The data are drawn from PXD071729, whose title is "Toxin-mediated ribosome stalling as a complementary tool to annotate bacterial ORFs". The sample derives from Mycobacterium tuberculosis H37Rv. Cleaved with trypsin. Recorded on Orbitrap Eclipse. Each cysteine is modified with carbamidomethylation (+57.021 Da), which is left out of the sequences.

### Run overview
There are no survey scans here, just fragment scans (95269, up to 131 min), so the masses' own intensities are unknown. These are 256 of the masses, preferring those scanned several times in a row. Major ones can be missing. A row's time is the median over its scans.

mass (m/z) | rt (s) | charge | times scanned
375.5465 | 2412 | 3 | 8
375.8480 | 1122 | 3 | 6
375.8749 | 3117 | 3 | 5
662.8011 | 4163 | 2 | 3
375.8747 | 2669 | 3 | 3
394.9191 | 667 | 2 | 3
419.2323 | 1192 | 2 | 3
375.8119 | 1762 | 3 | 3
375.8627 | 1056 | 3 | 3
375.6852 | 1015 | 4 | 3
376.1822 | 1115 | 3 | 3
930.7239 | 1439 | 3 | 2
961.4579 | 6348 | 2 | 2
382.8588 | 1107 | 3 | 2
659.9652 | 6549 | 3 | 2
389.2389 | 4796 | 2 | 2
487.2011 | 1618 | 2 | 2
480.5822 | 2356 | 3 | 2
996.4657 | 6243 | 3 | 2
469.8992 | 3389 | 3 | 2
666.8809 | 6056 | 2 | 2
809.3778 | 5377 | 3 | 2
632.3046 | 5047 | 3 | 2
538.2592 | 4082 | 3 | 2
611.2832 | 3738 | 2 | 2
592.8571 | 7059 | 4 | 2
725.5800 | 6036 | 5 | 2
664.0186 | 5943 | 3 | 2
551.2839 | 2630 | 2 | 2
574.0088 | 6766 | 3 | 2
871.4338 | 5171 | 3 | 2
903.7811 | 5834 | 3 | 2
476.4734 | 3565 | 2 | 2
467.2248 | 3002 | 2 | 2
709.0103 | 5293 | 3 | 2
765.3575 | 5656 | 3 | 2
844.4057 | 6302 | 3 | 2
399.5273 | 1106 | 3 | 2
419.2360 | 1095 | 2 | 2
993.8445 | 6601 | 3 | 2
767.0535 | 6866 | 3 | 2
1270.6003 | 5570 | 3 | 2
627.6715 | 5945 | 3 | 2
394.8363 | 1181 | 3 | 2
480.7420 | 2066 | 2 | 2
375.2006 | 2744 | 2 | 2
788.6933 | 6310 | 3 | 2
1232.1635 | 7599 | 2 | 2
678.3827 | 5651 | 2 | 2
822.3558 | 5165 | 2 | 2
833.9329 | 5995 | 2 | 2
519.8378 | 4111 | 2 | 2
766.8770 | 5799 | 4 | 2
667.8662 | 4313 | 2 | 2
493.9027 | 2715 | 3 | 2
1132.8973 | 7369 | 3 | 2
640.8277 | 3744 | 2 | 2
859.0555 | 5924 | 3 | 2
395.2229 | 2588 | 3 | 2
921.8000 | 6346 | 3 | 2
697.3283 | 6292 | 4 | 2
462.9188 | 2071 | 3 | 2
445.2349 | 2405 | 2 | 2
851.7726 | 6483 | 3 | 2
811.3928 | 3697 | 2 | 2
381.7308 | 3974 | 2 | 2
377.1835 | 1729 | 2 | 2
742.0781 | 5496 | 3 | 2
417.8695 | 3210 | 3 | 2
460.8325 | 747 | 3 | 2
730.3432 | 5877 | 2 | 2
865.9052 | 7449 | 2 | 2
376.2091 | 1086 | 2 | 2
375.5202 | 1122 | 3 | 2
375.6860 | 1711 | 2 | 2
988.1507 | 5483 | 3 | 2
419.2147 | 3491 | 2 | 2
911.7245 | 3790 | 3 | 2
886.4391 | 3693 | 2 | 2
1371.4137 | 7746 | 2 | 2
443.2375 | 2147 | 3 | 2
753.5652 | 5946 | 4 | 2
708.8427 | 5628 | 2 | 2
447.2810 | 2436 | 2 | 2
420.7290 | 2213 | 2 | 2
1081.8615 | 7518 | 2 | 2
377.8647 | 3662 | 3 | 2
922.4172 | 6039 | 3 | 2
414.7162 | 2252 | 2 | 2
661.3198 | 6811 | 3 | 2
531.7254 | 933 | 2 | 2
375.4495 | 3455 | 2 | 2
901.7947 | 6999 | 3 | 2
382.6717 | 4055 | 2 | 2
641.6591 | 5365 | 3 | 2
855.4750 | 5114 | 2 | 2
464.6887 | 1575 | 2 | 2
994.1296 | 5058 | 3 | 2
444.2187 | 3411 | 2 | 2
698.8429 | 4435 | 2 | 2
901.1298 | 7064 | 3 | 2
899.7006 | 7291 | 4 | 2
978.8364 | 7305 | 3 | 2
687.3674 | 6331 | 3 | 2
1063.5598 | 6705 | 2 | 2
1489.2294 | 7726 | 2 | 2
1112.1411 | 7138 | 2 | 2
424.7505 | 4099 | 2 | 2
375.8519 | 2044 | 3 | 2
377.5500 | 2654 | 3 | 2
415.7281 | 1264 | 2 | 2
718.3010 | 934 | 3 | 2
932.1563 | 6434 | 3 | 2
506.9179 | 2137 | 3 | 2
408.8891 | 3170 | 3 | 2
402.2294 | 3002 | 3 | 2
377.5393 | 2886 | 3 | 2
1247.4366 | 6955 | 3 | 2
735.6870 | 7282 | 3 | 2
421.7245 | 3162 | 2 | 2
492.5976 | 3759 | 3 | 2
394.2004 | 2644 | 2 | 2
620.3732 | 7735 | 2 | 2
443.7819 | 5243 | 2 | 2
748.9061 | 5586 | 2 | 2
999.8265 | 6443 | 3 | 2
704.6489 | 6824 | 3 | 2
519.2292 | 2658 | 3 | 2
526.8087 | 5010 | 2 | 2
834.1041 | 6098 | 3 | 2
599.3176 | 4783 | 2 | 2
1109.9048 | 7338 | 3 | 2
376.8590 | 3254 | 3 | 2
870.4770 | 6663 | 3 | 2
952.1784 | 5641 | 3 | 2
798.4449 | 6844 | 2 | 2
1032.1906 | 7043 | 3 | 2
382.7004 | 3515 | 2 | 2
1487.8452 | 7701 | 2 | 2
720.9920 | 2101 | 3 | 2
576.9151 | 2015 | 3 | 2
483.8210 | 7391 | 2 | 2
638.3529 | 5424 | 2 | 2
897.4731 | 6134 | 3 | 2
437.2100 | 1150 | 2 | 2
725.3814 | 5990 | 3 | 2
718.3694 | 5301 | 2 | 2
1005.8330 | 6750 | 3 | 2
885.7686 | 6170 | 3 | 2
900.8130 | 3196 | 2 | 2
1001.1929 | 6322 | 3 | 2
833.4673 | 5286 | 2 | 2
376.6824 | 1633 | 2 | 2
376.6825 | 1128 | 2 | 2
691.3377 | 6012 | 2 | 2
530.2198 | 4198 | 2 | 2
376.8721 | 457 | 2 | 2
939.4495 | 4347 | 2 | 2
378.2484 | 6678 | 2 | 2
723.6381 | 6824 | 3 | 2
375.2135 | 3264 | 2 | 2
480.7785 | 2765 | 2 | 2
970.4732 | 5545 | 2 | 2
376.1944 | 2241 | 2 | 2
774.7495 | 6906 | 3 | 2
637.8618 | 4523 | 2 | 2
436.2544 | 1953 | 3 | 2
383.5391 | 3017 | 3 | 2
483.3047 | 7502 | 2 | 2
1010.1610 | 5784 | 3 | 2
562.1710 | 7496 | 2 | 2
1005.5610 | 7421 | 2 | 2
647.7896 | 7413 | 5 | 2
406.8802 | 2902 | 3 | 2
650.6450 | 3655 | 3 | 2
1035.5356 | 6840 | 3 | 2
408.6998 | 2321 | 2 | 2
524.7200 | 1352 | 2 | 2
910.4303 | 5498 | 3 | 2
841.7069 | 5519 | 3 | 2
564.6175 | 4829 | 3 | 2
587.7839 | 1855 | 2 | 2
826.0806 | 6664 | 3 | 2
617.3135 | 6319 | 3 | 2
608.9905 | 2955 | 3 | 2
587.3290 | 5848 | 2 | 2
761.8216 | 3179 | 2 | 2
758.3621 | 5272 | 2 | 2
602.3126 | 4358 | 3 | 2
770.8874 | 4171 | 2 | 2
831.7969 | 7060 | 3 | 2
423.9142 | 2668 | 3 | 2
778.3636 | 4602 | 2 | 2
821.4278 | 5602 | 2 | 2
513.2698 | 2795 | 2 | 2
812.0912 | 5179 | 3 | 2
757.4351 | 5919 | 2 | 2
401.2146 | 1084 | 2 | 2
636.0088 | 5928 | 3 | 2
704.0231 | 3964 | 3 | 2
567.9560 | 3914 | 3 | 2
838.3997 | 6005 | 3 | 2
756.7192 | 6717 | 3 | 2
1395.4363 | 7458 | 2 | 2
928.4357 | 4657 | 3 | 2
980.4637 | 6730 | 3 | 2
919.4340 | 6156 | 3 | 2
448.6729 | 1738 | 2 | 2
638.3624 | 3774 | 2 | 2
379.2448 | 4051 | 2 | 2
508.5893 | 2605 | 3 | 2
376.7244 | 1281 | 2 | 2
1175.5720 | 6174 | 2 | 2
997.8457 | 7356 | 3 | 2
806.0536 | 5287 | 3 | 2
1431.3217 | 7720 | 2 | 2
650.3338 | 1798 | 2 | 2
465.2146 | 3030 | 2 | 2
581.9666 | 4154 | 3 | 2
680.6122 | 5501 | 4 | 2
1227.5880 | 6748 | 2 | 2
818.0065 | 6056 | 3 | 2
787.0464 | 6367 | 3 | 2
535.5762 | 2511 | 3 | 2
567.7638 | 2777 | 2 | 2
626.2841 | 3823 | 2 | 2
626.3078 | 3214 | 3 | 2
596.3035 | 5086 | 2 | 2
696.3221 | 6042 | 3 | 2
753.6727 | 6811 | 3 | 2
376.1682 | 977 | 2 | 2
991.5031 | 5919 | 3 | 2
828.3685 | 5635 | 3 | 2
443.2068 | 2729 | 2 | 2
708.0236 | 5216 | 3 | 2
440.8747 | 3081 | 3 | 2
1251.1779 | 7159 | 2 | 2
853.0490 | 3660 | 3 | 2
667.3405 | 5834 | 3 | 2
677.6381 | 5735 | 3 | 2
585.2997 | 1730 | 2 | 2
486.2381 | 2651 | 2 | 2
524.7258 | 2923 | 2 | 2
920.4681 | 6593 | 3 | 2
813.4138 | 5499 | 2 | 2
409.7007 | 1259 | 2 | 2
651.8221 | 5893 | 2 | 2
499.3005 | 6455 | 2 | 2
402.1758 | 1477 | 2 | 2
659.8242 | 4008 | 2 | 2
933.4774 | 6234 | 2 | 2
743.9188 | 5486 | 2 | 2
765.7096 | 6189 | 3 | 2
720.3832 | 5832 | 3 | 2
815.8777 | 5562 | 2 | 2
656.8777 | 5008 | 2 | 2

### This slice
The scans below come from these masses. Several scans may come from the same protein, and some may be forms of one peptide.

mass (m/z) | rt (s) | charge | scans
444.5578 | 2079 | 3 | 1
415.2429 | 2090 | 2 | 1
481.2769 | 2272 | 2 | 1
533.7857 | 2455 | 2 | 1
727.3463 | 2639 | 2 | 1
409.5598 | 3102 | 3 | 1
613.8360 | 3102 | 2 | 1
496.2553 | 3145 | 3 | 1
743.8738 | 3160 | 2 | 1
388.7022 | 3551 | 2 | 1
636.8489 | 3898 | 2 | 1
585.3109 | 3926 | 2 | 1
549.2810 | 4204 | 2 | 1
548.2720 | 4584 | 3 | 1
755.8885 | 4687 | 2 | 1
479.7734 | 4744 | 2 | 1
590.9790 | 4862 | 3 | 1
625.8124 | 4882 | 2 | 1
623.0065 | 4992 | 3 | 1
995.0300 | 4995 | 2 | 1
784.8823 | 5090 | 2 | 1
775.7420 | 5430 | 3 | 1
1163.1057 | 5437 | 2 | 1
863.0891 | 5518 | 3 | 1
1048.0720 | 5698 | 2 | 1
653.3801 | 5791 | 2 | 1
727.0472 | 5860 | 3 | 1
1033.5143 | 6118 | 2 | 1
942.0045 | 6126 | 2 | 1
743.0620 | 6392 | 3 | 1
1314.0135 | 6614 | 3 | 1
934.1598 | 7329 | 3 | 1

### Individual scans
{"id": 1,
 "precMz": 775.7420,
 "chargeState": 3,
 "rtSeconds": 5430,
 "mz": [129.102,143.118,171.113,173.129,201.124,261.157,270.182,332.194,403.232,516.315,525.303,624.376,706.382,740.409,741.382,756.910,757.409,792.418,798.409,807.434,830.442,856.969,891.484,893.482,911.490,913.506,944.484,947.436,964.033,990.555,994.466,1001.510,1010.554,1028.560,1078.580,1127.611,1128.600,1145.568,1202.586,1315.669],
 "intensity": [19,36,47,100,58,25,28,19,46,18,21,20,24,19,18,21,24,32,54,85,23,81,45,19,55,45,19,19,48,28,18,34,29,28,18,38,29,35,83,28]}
Peaks accounted for: 129.102 -> y1-18, 173.129 -> a2, 201.124 -> b2, 261.157 -> y2, 332.194 -> y3, 403.232 -> y4, 516.315 -> y5, 525.303 -> PGSLGI internal, 741.382 -> b8, 798.409 -> b9, 830.442 -> y8, 893.482 -> b10-18, 911.490 -> b10, 944.484 -> y9, 1001.510 -> y10, 1010.554 -> b11, 1145.568 -> y12, 1202.586 -> y13, 1315.669 -> y14
Call: TVADPGSLGIVLGGSGNGEQIAANK
Certainty: high, 99%
From: Ribose-5-phosphate isomerase B (rpiB, P9WKD7)
Apparently also in the isolation window: VAVETLVTTGQVHVVGEVTTSAK (3+, m/z 775.76): 171.113 -> b2, 270.182 -> b3, 792.418 -> y8, 891.484 -> y9, 990.555 -> y10, 1127.611 -> y11

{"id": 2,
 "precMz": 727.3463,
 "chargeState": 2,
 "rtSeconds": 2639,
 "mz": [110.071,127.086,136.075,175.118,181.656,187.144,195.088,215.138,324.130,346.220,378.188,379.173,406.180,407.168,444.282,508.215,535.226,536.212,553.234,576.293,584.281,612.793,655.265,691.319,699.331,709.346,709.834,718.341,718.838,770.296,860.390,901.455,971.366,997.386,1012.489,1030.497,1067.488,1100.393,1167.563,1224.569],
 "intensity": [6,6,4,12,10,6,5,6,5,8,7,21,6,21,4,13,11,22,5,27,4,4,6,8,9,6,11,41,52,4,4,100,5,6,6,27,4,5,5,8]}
Peaks accounted for: 110.071 -> immonium H, 175.118 -> y1, 195.088 -> GH internal, 324.130 -> GHE internal, 406.180 -> b4-18, 407.168 -> b4-17, 535.226 -> b5-18, 536.212 -> b5-17, 553.234 -> b5, 576.293 -> y5, 584.281 -> y10^2, 612.793 -> y11^2, 691.319 -> y6, 718.341 -> precursor-18^2, 718.838 -> precursor-17^2, 860.390 -> b8-18, 901.455 -> y8, 1012.489 -> y9-18, 1030.497 -> y9, 1167.563 -> y10, 1224.569 -> y11
Call: QTGHEPIDCGALR
Certainty: high, 99%
From: Ribose-5-phosphate isomerase B (rpiB, P9WKD7)

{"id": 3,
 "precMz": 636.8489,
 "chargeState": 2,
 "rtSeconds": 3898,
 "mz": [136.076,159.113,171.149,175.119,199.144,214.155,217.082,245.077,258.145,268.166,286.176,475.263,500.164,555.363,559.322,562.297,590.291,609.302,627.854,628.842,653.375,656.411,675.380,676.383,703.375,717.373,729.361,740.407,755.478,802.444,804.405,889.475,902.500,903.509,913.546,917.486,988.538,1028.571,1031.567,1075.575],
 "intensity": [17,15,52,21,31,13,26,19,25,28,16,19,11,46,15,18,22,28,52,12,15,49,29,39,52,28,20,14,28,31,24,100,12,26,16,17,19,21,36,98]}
Peaks accounted for: 175.119 -> y1, 627.854 -> precursor-18^2
Call: AIASLPVSNASSR
Certainty: low, 60%
From: Uncharacterized protein (ERS007657_01707, A0A655FH04), if the peptide is right
Apparently also in the isolation window: VVSVSVIDQTAR (2+, m/z 637.36): 199.144 -> b2, 286.176 -> b3, 475.263 -> y4, 590.291 -> y5, 703.375 -> y6, 802.444 -> y7, 889.475 -> y8, 988.538 -> y9, 1075.575 -> y10

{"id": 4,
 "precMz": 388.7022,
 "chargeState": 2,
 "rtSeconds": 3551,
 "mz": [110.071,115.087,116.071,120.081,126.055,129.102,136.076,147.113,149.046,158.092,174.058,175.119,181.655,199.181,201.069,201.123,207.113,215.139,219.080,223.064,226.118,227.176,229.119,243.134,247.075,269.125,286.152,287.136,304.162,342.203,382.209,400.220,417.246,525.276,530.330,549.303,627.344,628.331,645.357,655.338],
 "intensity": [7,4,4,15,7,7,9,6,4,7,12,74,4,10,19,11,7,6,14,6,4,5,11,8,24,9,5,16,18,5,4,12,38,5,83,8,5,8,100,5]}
Peaks accounted for: 129.102 -> y1-18, 147.113 -> y1, 201.123 -> DL-28 internal, 219.080 -> a2, 229.119 -> DL internal, 247.075 -> b2, 400.220 -> y4-17, 417.246 -> y4, 530.330 -> y5, 627.344 -> y6-18, 628.331 -> y6-17, 645.357 -> y6
Call: MDLVNGK
Certainty: high, 98%
From: Carboxylic acid reductase (car, Q50631)

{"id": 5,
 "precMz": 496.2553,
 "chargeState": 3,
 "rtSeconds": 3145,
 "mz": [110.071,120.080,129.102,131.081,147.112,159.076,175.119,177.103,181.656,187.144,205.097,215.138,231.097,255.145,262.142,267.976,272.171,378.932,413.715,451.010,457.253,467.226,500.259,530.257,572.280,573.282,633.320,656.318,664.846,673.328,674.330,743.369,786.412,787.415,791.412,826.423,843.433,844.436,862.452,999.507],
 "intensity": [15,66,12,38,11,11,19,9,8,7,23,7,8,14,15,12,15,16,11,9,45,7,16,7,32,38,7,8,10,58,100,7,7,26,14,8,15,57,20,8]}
Peaks accounted for: 110.071 -> immonium H, 129.102 -> y1-18, 131.081 -> a2, 147.112 -> y1, 159.076 -> b2, 262.142 -> y2, 467.226 -> TEVH internal, 500.259 -> y9^2, 656.318 -> y12-17^2, 664.846 -> y12^2, 791.412 -> y7, 844.436 -> y8-18, 862.452 -> y8, 999.507 -> y9
Call: SATEVHASDLTLDK
Certainty: medium, 70%
From: Carboxylic acid reductase (car, Q50631), if the peptide is right

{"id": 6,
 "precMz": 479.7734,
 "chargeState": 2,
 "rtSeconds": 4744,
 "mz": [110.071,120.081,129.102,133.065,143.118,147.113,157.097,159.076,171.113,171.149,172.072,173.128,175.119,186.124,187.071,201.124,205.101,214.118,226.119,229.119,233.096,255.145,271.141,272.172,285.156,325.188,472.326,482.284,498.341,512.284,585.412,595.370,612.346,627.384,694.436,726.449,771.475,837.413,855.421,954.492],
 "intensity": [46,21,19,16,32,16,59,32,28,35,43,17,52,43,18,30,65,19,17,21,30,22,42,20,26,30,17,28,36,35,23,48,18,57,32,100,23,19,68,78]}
Peaks accounted for: 175.119 -> y1, 205.101 -> a2, 233.096 -> b2, 255.145 -> y2-17, 272.172 -> y2, 498.341 -> y4, 627.384 -> y5, 726.449 -> y6
Call: TMVELLPR
Certainty: high, 99%
From: Carboxylic acid reductase (car, Q50631)
Apparently also in the isolation window: LGNVVVEVDHLDK (3+, m/z 479.60): 147.113 -> y1, 171.113 -> b2, 285.156 -> b3, 512.284 -> y4, 855.421 -> y7, 954.492 -> y8

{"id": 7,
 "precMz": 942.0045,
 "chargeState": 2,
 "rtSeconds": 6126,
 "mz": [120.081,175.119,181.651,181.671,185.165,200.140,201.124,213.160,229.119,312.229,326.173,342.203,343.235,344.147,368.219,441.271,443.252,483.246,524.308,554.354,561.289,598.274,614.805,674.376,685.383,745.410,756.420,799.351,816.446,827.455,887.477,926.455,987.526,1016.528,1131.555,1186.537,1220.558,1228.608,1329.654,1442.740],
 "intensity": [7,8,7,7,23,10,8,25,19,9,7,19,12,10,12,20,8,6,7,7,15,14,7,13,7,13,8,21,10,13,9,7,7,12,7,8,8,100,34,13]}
Peaks accounted for: 185.165 -> a2, 201.124 -> VE-28 internal, 213.160 -> b2, 229.119 -> VE internal, 312.229 -> b3, 342.203 -> VEL internal, 441.271 -> b4, 443.252 -> VELT internal, 554.354 -> b5, 561.289 -> y5, 614.805 -> y12^2, 674.376 -> y6, 745.410 -> y7, 816.446 -> y8, 887.477 -> y9, 1016.528 -> y10, 1131.555 -> y11, 1228.608 -> y12, 1329.654 -> y13, 1442.740 -> y14
Call: LVVELTPDEAAALGDELK
Certainty: high, 99%
From: Conserved protein (Rv1211, O05312)

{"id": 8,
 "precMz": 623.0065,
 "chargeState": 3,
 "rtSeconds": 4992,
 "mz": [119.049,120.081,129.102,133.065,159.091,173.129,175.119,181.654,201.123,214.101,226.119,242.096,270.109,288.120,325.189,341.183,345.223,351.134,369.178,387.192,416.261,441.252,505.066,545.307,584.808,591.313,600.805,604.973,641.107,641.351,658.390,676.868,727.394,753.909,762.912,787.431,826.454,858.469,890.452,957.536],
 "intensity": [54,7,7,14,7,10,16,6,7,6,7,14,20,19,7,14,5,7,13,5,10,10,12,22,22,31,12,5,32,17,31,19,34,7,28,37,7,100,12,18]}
Peaks accounted for: 175.119 -> y1, 214.101 -> y4-17^2, 270.109 -> PGD internal, 325.189 -> b4-18, 369.178 -> AEPA internal, 441.252 -> y8^2, 584.808 -> y11^2, 641.351 -> y12^2, 676.868 -> y13^2, 727.394 -> y14^2, 753.909 -> y15-18^2, 762.912 -> y15^2
Call: AGTLATALSAEPAIRPGDR
Certainty: fairly high, 90%
From: Carboxylic acid reductase (car, Q50631)
Apparently also in the isolation window: ADTVAEIEAGLR (2+, m/z 622.83): 288.120 -> b3, 345.223 -> y3, 387.192 -> b4, 416.261 -> y4, 545.307 -> y5, 658.390 -> y6, 787.431 -> y7, 858.469 -> y8, 957.536 -> y9

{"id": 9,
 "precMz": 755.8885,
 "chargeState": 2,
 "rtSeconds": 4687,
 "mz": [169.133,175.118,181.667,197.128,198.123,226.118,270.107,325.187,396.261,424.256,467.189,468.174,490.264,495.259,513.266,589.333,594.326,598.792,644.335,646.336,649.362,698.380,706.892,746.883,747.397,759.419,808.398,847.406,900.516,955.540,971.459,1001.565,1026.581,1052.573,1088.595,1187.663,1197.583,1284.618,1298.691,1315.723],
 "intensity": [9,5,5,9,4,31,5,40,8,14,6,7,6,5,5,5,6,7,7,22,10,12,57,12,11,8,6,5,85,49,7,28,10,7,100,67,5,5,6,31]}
Peaks accounted for: 175.118 -> y1, 467.189 -> b5-18, 468.174 -> b5-17, 646.336 -> y5, 746.883 -> precursor-18^2, 759.419 -> y6, 955.540 -> y8, 1026.581 -> y9
Call: QSGPDAPVLPTLCR
Certainty: fairly high, 90%
From: Carboxylic acid reductase (car, Q50631)
Apparently also in the isolation window: VPQVSTPTLVEVSR (2+, m/z 756.43): 197.128 -> b2, 325.187 -> b3, 424.256 -> b4, 490.264 -> y4, 589.333 -> y5, 900.516 -> y8, 1001.565 -> y9, 1088.595 -> y10, 1187.663 -> y11, 1315.723 -> y12

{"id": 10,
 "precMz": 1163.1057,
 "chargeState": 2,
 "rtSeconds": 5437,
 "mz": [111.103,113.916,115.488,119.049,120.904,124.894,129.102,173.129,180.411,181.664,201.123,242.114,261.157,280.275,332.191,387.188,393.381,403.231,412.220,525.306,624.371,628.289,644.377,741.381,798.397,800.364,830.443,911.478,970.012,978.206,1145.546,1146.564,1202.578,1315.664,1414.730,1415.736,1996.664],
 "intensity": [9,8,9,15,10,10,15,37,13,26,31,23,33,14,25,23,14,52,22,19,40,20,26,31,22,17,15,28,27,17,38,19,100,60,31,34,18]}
The same neutral mass as scan 1, at another charge and at about the same time. Shared peaks include scan 1's b10, y2, y3, y4, y8, y12, y13 and y14.
Peaks accounted for: 129.102 -> y1-18, 173.129 -> a2, 201.123 -> b2, 242.114 -> PGS internal, 261.157 -> y2, 332.191 -> y3, 387.188 -> b4, 403.231 -> y4, 412.220 -> PGSLG internal, 525.306 -> PGSLGI internal, 628.289 -> b7, 644.377 -> y6, 741.381 -> b8, 798.397 -> b9, 830.443 -> y8, 911.478 -> b10, 970.012 -> y21^2, 1145.546 -> y12, 1202.578 -> y13, 1315.664 -> y14, 1414.730 -> y15, 1415.736 -> y15 isotope
Call: TVADPGSLGIVLGGSGNGEQIAANK
Certainty: high, 99%
From: Ribose-5-phosphate isomerase B (rpiB, P9WKD7)

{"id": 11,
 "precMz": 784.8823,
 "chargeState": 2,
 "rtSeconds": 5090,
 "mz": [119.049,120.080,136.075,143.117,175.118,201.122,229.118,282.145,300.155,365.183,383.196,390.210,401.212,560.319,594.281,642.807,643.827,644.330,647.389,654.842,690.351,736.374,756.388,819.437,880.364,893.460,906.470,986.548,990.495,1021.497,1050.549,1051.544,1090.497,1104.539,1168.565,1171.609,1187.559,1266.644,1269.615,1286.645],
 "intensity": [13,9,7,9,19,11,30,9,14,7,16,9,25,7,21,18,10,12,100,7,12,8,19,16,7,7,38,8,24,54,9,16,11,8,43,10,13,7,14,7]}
Peaks accounted for: 120.080 -> immonium F, 136.075 -> immonium Y, 175.118 -> y1, 201.122 -> a2, 229.118 -> b2, 282.145 -> b3-18, 300.155 -> b3, 383.196 -> b4-18, 401.212 -> y7-18^2, 647.389 -> y5, 819.437 -> y7, 906.470 -> y8, 1021.497 -> y9, 1168.565 -> y10, 1269.615 -> y11
Call: LDATFDSGDPYLVR
Certainty: high, 99%
From: Carboxylic acid reductase (car, Q50631)

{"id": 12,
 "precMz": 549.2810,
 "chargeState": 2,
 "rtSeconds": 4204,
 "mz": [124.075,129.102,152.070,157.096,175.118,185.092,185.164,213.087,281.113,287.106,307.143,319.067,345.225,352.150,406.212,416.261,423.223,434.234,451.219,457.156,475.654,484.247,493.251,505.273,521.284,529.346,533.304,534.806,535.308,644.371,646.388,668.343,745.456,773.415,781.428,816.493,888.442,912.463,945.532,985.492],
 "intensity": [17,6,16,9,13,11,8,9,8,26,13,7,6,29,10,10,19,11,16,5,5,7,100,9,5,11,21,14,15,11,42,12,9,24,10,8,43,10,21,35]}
Peaks accounted for: 129.102 -> y1-18, 157.096 -> a2, 185.092 -> b2, 307.143 -> y2, 406.212 -> y3, 668.343 -> y5, 781.428 -> y6, 912.463 -> y7
Call: SPMLYVVCK as its M+1 isotope
Certainty: fairly high, 90%
From: DNA ADP-ribosyl transferase (darT, O53604)

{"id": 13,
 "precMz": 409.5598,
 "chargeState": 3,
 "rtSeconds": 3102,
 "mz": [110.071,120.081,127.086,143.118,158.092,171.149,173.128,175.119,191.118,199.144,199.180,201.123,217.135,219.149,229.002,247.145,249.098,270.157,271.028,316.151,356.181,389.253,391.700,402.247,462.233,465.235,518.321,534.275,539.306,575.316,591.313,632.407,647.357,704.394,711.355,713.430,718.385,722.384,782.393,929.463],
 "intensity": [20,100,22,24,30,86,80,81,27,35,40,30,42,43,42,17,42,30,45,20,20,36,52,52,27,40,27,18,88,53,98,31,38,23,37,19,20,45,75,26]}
Peaks accounted for: 110.071 -> immonium H, 120.081 -> immonium F, 158.092 -> y1-17, 171.149 -> a2, 175.119 -> y1, 199.144 -> b2, 219.149 -> VF-28 internal, 247.145 -> VF internal, 270.157 -> y5^2, 356.181 -> y7^2, 391.700 -> y8^2, 402.247 -> y4, 465.235 -> y9^2, 539.306 -> y5, 711.355 -> y7, 782.393 -> y8, 929.463 -> y9
Call: VVVFAGDHGVAR
Certainty: high, 99%
From: Nicotinate-nucleotide--dimethylbenzimidazole phosphoribosyltransferase (cobT, P9WP85)

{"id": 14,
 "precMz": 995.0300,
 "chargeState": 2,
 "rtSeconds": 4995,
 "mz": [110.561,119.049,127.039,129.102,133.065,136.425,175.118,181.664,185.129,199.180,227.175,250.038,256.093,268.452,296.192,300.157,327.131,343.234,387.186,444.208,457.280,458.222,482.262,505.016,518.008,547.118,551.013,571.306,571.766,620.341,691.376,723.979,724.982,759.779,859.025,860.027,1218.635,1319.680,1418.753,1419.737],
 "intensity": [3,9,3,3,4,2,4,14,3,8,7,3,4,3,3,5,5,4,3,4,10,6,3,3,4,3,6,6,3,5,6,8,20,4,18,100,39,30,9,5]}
Peaks accounted for: 129.102 -> y1-18, 199.180 -> a2, 227.175 -> b2, 300.157 -> LAD internal, 343.234 -> y3, 387.186 -> LADS internal, 457.280 -> y4, 482.262 -> b5-18, 571.306 -> b6, 620.341 -> y5, 691.376 -> y6, 1218.635 -> y11, 1319.680 -> y12, 1418.753 -> y13
Call: LLADSAVTPTTEVAYNPVK
Certainty: fairly high, 90%
From: DNA ADP-ribosyl transferase (darT, O53604)

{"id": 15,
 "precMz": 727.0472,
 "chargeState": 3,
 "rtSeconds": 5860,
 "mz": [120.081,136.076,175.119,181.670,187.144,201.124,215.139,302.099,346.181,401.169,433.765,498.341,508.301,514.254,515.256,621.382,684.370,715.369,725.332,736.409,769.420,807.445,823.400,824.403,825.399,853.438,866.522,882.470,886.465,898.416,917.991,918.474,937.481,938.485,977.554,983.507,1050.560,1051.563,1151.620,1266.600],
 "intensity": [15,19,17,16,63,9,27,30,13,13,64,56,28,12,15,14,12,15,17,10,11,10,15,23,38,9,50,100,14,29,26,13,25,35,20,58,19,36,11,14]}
Peaks accounted for: 136.076 -> immonium Y, 175.119 -> y1, 508.301 -> y4, 621.382 -> y5, 715.369 -> y14-17^2, 736.409 -> y6, 807.445 -> y7, 886.465 -> y17^2, 977.554 -> y9
Call: VGYSPIDGPESVGLADLPHVR as its M+1 isotope
Certainty: fairly high, 90%
From: Uncharacterized protein (ERS007657_00786, A0A654TXJ5)

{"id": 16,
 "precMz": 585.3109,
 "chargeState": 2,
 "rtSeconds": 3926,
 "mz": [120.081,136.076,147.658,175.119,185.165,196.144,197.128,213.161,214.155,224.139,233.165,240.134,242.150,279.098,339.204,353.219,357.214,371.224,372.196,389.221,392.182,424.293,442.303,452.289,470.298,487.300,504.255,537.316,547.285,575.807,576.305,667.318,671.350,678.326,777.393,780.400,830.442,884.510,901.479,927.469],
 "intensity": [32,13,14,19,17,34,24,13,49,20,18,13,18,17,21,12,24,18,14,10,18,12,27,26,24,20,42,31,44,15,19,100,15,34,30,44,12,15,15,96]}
Peaks accounted for: 120.081 -> immonium F, 136.076 -> immonium Y, 175.119 -> y1, 214.155 -> a2, 224.139 -> b2-18, 242.150 -> b2, 372.196 -> b3-17, 389.221 -> b3, 504.255 -> y5, 575.807 -> precursor-18^2, 576.305 -> precursor-17^2, 667.318 -> y6, 780.400 -> y7, 927.469 -> y8
Call: QIFIYGNSAR as its M+1 isotope
Certainty: high, 99%
From: Carboxylic acid reductase (car, Q50631)

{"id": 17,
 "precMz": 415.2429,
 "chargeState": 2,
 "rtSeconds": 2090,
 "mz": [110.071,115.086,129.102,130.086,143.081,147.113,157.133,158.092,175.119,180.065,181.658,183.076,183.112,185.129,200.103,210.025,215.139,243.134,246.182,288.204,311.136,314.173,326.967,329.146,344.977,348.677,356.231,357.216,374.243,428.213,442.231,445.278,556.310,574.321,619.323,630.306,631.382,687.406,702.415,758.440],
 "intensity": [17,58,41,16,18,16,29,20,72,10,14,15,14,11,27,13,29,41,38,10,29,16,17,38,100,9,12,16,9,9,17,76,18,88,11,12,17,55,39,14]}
Peaks accounted for: 115.086 -> a2, 129.102 -> y1-18, 130.086 -> y1-17, 143.081 -> b2, 147.113 -> y1, 246.182 -> y2, 311.136 -> EAQ-18 internal, 314.173 -> ALE internal, 329.146 -> EAQ internal, 356.231 -> y3-18, 357.216 -> y3-17, 374.243 -> y3, 428.213 -> EAQV internal, 442.231 -> LEAQ internal, 445.278 -> y4, 556.310 -> y5-18, 574.321 -> y5, 687.406 -> y6, 758.440 -> y7
Call: AALEAQVK
Certainty: high, 99%
From: Carboxylic acid reductase (car, Q50631)

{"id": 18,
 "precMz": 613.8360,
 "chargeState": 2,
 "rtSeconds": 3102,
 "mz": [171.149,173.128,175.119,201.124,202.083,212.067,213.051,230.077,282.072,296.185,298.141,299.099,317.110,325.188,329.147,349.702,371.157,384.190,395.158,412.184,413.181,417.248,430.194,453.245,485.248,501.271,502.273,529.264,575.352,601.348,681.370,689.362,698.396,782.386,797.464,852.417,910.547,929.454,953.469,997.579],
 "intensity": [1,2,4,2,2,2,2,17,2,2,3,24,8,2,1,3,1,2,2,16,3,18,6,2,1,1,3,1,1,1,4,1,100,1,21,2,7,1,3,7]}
The same neutral mass as scan 13, in a different charge state and at about the same time. Shared peaks include that scan's y1, y8 and y9.
Peaks accounted for: 171.149 -> a2, 175.119 -> y1, 782.386 -> y8, 929.454 -> y9
Call: VVVFAGDHGVAR
Certainty: fairly high, 90%
From: Nicotinate-nucleotide--dimethylbenzimidazole phosphoribosyltransferase (cobT, P9WP85)
Apparently also in the isolation window: NDSLVPVQQAR (2+, m/z 613.83): 230.077 -> b2, 317.110 -> b3, 430.194 -> b4, 502.273 -> y4, 529.264 -> b5, 698.396 -> y6, 797.464 -> y7, 910.547 -> y8, 997.579 -> y9

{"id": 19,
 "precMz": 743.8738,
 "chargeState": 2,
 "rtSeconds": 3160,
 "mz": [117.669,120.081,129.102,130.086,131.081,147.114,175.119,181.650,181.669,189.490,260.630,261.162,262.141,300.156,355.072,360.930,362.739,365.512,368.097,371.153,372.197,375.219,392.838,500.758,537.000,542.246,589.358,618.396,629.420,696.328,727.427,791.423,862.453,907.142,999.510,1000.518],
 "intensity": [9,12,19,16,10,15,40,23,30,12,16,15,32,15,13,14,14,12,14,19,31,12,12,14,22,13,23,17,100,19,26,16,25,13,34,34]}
Peaks accounted for: 129.102 -> y1-18, 130.086 -> y1-17, 131.081 -> a2, 147.114 -> y1, 262.141 -> y2, 371.153 -> b4-18, 375.219 -> y3, 589.358 -> y5, 696.328 -> b7, 791.423 -> y7, 862.453 -> y8, 999.510 -> y9, 1000.518 -> y9 isotope
Call: SATEVHASDLTLDK
Certainty: high, 99%
From: Carboxylic acid reductase (car, Q50631)

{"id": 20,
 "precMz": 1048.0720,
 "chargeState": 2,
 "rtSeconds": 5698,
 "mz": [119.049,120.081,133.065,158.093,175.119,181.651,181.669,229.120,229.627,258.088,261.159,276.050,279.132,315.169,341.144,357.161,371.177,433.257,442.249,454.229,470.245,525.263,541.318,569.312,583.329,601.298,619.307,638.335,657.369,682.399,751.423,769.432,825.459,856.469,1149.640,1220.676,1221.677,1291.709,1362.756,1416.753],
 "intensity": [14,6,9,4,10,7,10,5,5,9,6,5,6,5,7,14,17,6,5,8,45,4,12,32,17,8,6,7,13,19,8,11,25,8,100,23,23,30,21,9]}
Peaks accounted for: 120.081 -> immonium F, 158.093 -> y1-17, 175.119 -> y1, 229.120 -> ID internal, 261.159 -> b2, 601.298 -> b6-18, 619.307 -> b6, 657.369 -> y6, 825.459 -> y8, 856.469 -> b9-18, 1149.640 -> y11, 1220.676 -> y12, 1221.677 -> y12 isotope, 1291.709 -> y13, 1362.756 -> y14
Call: FIDAATLAAAPNLPAPSAQVR as its M+1 isotope
Certainty: fairly high, 90%
From: Carboxylic acid reductase (car, Q50631)

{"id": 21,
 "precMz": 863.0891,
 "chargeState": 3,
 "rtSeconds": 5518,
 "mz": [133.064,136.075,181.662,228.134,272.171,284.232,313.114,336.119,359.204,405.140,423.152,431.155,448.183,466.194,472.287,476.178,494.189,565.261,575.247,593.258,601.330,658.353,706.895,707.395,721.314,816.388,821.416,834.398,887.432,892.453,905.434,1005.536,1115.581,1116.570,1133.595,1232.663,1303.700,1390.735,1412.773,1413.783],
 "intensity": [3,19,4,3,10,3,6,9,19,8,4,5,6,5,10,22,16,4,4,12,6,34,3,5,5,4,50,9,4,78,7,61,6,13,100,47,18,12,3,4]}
Peaks accounted for: 272.171 -> y2
Call: GALGSLEDLSVWVASCQQRCPPR as its M+1 isotope
Certainty: very low, 35%
From: Nicotinate-nucleotide--dimethylbenzimidazole phosphoribosyltransferase (cobT, P9WP85), if the peptide is right

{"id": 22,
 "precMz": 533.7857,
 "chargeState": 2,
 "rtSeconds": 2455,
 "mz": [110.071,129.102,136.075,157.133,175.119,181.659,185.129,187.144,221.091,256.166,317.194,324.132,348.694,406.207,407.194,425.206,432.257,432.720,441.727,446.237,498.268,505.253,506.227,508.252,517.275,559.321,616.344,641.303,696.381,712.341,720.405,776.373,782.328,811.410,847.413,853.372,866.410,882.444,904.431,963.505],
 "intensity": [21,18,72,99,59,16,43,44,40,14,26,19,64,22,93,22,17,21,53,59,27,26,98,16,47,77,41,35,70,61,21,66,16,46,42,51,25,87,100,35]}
Peaks accounted for: 110.071 -> immonium H, 157.133 -> a2, 175.119 -> y1, 185.129 -> b2, 256.166 -> b3, 317.194 -> y3, 324.132 -> ADH internal, 348.694 -> y6^2, 406.207 -> y7^2, 432.720 -> y8-18^2, 441.727 -> y8^2, 446.237 -> y4, 498.268 -> y9^2, 508.252 -> b5, 559.321 -> y5, 696.381 -> y6, 811.410 -> y7, 882.444 -> y8
Call: ALADHIEAAR
Certainty: high, 99%
From: Carboxylic acid reductase (car, Q50631)

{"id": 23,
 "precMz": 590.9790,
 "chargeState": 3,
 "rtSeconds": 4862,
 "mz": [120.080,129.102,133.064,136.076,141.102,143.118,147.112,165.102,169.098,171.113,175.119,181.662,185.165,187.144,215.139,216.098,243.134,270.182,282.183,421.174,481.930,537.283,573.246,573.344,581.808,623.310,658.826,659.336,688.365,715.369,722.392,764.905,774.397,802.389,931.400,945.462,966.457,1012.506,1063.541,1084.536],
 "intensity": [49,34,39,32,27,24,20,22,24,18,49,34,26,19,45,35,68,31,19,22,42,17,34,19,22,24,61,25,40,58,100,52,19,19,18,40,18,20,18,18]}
Peaks accounted for: 175.119 -> y1, 215.139 -> a2, 243.134 -> b2, 537.283 -> y10^2, 623.310 -> y12^2, 658.826 -> y13^2, 688.365 -> y6, 715.369 -> y14^2, 764.905 -> y15^2, 945.462 -> y9
Call: LEVLAGDKGEADLGLDR
Certainty: high, 99%
From: Carboxylic acid reductase (car, Q50631)

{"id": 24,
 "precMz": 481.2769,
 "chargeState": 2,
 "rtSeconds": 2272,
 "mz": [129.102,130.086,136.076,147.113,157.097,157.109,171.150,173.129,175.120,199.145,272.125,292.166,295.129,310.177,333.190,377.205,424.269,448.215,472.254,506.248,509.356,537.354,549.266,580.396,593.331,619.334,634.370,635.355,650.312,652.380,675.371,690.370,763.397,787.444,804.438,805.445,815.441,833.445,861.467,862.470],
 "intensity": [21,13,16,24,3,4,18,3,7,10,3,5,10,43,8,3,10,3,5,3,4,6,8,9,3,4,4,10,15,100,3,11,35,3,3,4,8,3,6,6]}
Peaks accounted for: 129.102 -> y1-18, 130.086 -> y1-17, 136.076 -> immonium Y, 147.113 -> y1, 292.166 -> y2-18, 310.177 -> y2, 424.269 -> b4, 509.356 -> a5, 537.354 -> b5, 634.370 -> b6-18, 635.355 -> b6-17, 652.380 -> b6, 787.444 -> y7-18, 805.445 -> y7, 815.441 -> b7
Call: RPAVIDYK
Certainty: high, 99%
From: Carboxylic acid reductase (car, Q50631)
Apparently also in the isolation window: VVLTTDSAR (2+, m/z 481.27): 175.120 -> y1, 199.145 -> b2, 333.190 -> y3, 448.215 -> y4, 549.266 -> y5, 650.312 -> y6, 763.397 -> y7, 862.470 -> y8

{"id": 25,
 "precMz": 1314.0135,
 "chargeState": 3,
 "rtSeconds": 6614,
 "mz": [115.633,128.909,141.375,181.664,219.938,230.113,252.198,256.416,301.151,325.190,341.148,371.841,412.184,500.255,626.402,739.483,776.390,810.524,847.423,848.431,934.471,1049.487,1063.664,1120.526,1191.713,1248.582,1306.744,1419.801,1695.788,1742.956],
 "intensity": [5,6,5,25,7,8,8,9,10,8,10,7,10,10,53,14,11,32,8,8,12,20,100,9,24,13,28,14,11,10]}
Peaks accounted for: 230.113 -> TQ internal, 301.151 -> TQA internal, 341.148 -> PNE internal, 412.184 -> PNEA internal, 500.255 -> b4, 626.402 -> y5, 739.483 -> y6, 776.390 -> b6, 810.524 -> y7, 847.423 -> b7, 848.431 -> b7 isotope, 934.471 -> b8, 1049.487 -> b9, 1063.664 -> y10, 1120.526 -> b10, 1191.713 -> y11, 1248.582 -> b11, 1306.744 -> y12, 1695.788 -> b16
Call: RVEDLYASDAQFAAASPNEAITQAIDQPGVALPQLIR as its M+1 isotope
Certainty: fairly high, 85%
From: Carboxylic acid reductase (car, Q50631)

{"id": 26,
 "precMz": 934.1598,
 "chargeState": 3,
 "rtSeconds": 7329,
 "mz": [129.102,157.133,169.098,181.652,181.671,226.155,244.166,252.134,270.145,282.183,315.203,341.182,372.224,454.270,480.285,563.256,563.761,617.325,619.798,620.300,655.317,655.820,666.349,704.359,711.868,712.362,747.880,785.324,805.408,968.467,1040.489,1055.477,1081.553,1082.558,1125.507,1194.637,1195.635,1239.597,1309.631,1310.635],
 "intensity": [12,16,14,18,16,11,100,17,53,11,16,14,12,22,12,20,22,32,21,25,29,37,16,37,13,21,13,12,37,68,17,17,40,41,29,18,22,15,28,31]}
Peaks accounted for: 129.102 -> y1-18, 157.133 -> a2, 169.098 -> PA internal, 226.155 -> y2-18, 244.166 -> y2, 252.134 -> PAT-18 internal, 270.145 -> PAT internal, 282.183 -> b3, 315.203 -> y3, 372.224 -> y4, 454.270 -> b5, 480.285 -> PATPI internal, 617.325 -> y7, 704.359 -> y8, 805.408 -> y9, 968.467 -> y10, 1081.553 -> y11, 1082.558 -> y11 isotope, 1194.637 -> y12, 1195.635 -> y12 isotope, 1309.631 -> b14, 1310.635 -> b14 isotope
Call: ALPATPIADSADDALALLIYTSGSTGAPK
Certainty: fairly high, 90%
From: Carboxylic acid reductase (car, Q50631)

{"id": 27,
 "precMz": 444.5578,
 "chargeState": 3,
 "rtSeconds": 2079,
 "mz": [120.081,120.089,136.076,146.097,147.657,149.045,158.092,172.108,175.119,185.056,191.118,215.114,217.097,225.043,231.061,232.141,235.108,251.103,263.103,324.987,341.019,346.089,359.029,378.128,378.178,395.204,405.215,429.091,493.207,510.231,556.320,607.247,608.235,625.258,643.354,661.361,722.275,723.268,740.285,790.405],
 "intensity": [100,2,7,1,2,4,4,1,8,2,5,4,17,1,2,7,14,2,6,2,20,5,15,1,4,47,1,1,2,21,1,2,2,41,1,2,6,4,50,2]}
Peaks accounted for: 158.092 -> y1-17, 175.119 -> y1, 215.114 -> y2-17, 232.141 -> y2, 643.354 -> y6-18, 661.361 -> y6, 790.405 -> y7
Call: TGDGPLEATKEGR as its M+1 isotope
Certainty: medium, 65%
From: Conserved protein (Rv1211, O05312), if the peptide is right

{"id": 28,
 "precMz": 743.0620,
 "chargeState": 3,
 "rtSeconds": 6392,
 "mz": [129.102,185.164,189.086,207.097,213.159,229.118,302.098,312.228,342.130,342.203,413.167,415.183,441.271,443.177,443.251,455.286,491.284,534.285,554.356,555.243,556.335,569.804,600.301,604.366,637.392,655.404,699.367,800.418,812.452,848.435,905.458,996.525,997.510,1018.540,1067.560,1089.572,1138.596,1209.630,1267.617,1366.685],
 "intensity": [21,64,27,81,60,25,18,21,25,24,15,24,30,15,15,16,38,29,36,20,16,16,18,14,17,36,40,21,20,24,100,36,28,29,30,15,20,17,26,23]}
Relative to scan 7, the neutral mass is about 344.17 Da heavier. Recurring here: scan 7's b2, b3, b4 and b5. Shifted by that mass: scan 7's y5 to 905.458 (y9 here), y6 to 1018.540 (y10 here), y7 to 1089.572 (y11 here).
Peaks accounted for: 185.164 -> a2, 189.086 -> y2-18, 207.097 -> y2, 213.159 -> b2, 229.118 -> VE internal, 302.098 -> GDE internal, 312.228 -> b3, 342.130 -> PDE internal, 342.203 -> VEL internal, 413.167 -> PDEA internal, 415.183 -> LGDE internal, 441.271 -> b4, 443.177 -> TPDE internal, 443.251 -> VELT internal, 491.284 -> y5, 554.356 -> b5, 555.243 -> PDEAAA internal, 604.366 -> y6, 637.392 -> b6-18, 655.404 -> b6, 848.435 -> y8, 905.458 -> y9, 996.525 -> b9, 1018.540 -> y10, 1067.560 -> b10, 1089.572 -> y11, 1138.596 -> b11, 1209.630 -> b12
Call: LVVELTPDEAAALGDELKGVTS
Certainty: high, 99%
From: Conserved protein (Rv1211, O05312)

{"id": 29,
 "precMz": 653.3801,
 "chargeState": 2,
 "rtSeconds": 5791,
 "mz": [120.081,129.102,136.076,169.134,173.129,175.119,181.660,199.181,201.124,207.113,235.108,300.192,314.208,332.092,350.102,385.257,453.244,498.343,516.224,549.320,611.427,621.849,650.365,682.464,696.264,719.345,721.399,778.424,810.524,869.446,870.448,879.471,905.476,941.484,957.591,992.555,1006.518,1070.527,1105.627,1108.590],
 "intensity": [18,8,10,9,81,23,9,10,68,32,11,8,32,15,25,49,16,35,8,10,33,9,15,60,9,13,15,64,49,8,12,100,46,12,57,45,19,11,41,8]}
Peaks accounted for: 120.081 -> immonium F, 173.129 -> a2, 175.119 -> y1, 201.124 -> b2, 314.208 -> b3, 549.320 -> y5, 650.365 -> y6, 721.399 -> y7, 778.424 -> y8, 879.471 -> y9, 992.555 -> y10
Call: TVLLTGATGFLGR
Certainty: high, 99%
From: Carboxylic acid reductase (car, Q50631) (or a close relative)
Apparently also in the isolation window: DSM[+15.9949]FQAILPLR (2+, m/z 653.84): 350.102 -> b3, 385.257 -> y3, 498.343 -> y4, 611.427 -> y5, 682.464 -> y6, 696.264 -> b6, 810.524 -> y7, 957.591 -> y8

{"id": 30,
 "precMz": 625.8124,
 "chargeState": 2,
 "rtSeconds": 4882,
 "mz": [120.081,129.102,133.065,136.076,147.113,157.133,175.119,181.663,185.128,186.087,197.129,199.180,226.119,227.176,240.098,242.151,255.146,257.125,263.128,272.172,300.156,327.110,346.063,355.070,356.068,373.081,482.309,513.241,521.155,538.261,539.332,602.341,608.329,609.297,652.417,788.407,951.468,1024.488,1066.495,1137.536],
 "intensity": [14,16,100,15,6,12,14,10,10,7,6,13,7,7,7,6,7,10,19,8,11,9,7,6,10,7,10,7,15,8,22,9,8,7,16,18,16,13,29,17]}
Peaks accounted for: 136.076 -> immonium Y, 157.133 -> a2, 175.119 -> y1, 185.128 -> b2, 300.156 -> b3, 602.341 -> y4, 788.407 -> y6, 951.468 -> y7, 1066.495 -> y8, 1137.536 -> y9
Call: IADYGEWLQR
Certainty: high, 99%
From: Carboxylic acid reductase (car, Q50631)

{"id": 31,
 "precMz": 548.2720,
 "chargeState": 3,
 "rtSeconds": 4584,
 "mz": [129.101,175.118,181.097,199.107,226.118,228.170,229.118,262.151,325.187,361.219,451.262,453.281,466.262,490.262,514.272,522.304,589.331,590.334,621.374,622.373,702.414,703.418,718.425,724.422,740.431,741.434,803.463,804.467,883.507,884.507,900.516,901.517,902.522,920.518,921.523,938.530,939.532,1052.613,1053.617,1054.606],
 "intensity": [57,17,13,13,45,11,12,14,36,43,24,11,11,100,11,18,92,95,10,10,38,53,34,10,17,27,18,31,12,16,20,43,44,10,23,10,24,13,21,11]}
Peaks accounted for: 175.118 -> y1, 522.304 -> y4, 621.374 -> y5, 718.425 -> y6
Call: EAHEQCGLPVTVFR
Certainty: fairly high, 90%
From: Carboxylic acid reductase (car, Q50631)
Apparently also in the isolation window: KVPQVSTPTLVEVSR (3+, m/z 547.32): 228.170 -> b2, 262.151 -> y2, 361.219 -> y3, 453.281 -> b4, 490.262 -> y4, 589.331 -> y5, 702.414 -> y6, 740.431 -> b7, 803.463 -> y7, 900.516 -> y8, 938.530 -> b9

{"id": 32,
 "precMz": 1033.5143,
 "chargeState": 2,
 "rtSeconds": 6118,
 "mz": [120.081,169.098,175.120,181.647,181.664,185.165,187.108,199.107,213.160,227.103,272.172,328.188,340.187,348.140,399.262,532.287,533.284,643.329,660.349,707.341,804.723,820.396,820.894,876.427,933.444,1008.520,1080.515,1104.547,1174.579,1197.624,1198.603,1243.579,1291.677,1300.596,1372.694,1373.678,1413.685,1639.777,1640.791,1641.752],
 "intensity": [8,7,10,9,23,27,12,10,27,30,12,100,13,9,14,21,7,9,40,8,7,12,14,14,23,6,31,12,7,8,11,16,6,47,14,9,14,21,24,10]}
Peaks accounted for: 120.081 -> immonium F, 175.120 -> y1, 185.165 -> a2, 199.107 -> PE-28 internal, 213.160 -> b2, 227.103 -> PE internal, 272.172 -> y2, 328.188 -> b3, 340.187 -> PEL internal, 532.287 -> y4, 643.329 -> y5-17, 660.349 -> y5, 707.341 -> y12^2, 820.396 -> y14^2, 820.894 -> y14^2 isotope, 876.427 -> y7, 933.444 -> y8, 1080.515 -> y9, 1243.579 -> y10, 1291.677 -> b12, 1300.596 -> y11, 1413.685 -> y12, 1639.777 -> y14, 1640.791 -> y14 isotope
Call: LVDVPELGYFGTDQPYPR
Certainty: high, 99%
From: Carboxylic acid reductase (car, Q50631)

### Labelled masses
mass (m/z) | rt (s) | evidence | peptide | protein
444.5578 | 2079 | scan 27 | TGDGPLEATKEGR as its M+1 isotope (uncertain) | Conserved protein (O05312), if the peptide is right
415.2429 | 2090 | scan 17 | AALEAQVK | car
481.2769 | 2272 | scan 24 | RPAVIDYK | car
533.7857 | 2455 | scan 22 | ALADHIEAAR | car
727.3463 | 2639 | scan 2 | QTGHEPIDCGALR | rpiB
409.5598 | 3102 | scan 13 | VVVFAGDHGVAR | cobT
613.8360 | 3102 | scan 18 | VVVFAGDHGVAR | cobT
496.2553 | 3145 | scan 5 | SATEVHASDLTLDK (uncertain) | car, if the peptide is right
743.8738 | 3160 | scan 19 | SATEVHASDLTLDK | car
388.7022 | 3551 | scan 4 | MDLVNGK | car
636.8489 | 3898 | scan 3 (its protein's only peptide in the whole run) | AIASLPVSNASSR (uncertain) | Uncharacterized protein (A0A655FH04), if the peptide is right (rests on one peptide)
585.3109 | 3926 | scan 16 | QIFIYGNSAR as its M+1 isotope | car
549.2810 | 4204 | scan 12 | SPMLYVVCK as its M+1 isotope | darT
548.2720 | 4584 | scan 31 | EAHEQCGLPVTVFR | car
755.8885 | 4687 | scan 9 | QSGPDAPVLPTLCR | car
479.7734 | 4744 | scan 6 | TMVELLPR | car
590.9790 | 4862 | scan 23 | LEVLAGDKGEADLGLDR | car
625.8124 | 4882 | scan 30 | IADYGEWLQR | car
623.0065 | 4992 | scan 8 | AGTLATALSAEPAIRPGDR | car
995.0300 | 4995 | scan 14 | LLADSAVTPTTEVAYNPVK | darT
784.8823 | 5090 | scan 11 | LDATFDSGDPYLVR | car
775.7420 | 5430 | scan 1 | TVADPGSLGIVLGGSGNGEQIAANK | rpiB
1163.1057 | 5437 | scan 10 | TVADPGSLGIVLGGSGNGEQIAANK | rpiB
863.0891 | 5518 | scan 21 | GALGSLEDLSVWVASCQQRCPPR as its M+1 isotope (only a guess) | cobT, if the peptide is right
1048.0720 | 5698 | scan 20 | FIDAATLAAAPNLPAPSAQVR as its M+1 isotope | car
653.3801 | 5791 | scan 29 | TVLLTGATGFLGR | car (or a close relative)
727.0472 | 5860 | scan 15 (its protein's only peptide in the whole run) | VGYSPIDGPESVGLADLPHVR as its M+1 isotope | Uncharacterized protein (A0A654TXJ5) (rests on one peptide)
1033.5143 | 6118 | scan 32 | LVDVPELGYFGTDQPYPR | car
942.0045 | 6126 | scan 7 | LVVELTPDEAAALGDELK | Conserved protein (O05312)
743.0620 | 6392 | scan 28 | LVVELTPDEAAALGDELKGVTS | Conserved protein (O05312)
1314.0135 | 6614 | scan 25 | RVEDLYASDAQFAAASPNEAITQAIDQPGVALPQLIR as its M+1 isotope | car
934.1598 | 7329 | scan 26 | ALPATPIADSADDALALLIYTSGSTGAPK | car

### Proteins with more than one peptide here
- Scans 1, 2 and 10: 2 peptides of Ribose-5-phosphate isomerase B (rpiB, P9WKD7). These scans cover residues 27-39 and 57-81 of its 162 residues.
- Scans 4, 6, 8, 9, 11, 16, 17, 19, 20, 22, 23, 24, 25, 26, 29, 30, 31 and 32: 18 peptides of Carboxylic acid reductase (car, Q50631). These scans cover residues 11-47, 75-82, 95-113, 225-253, 359-366, 425-450, 530-539, 640-653, 711-720, 735-782, 792-798, 815-828, 838-854, 959-972 and 1082-1091 of its 1168 residues. 1 of the peptides could also come from a close relative. Scan 5 may belong here too.
- Scans 7 and 28: 2 peptides of Conserved protein (Rv1211, O05312). These scans cover residues 54-75 of its 75 residues. Scan 27 may belong here too.
- Scans 12 and 14: 2 peptides of DNA ADP-ribosyl transferase (darT, O53604). These scans cover residues 46-64 and 95-103 of its 230 residues.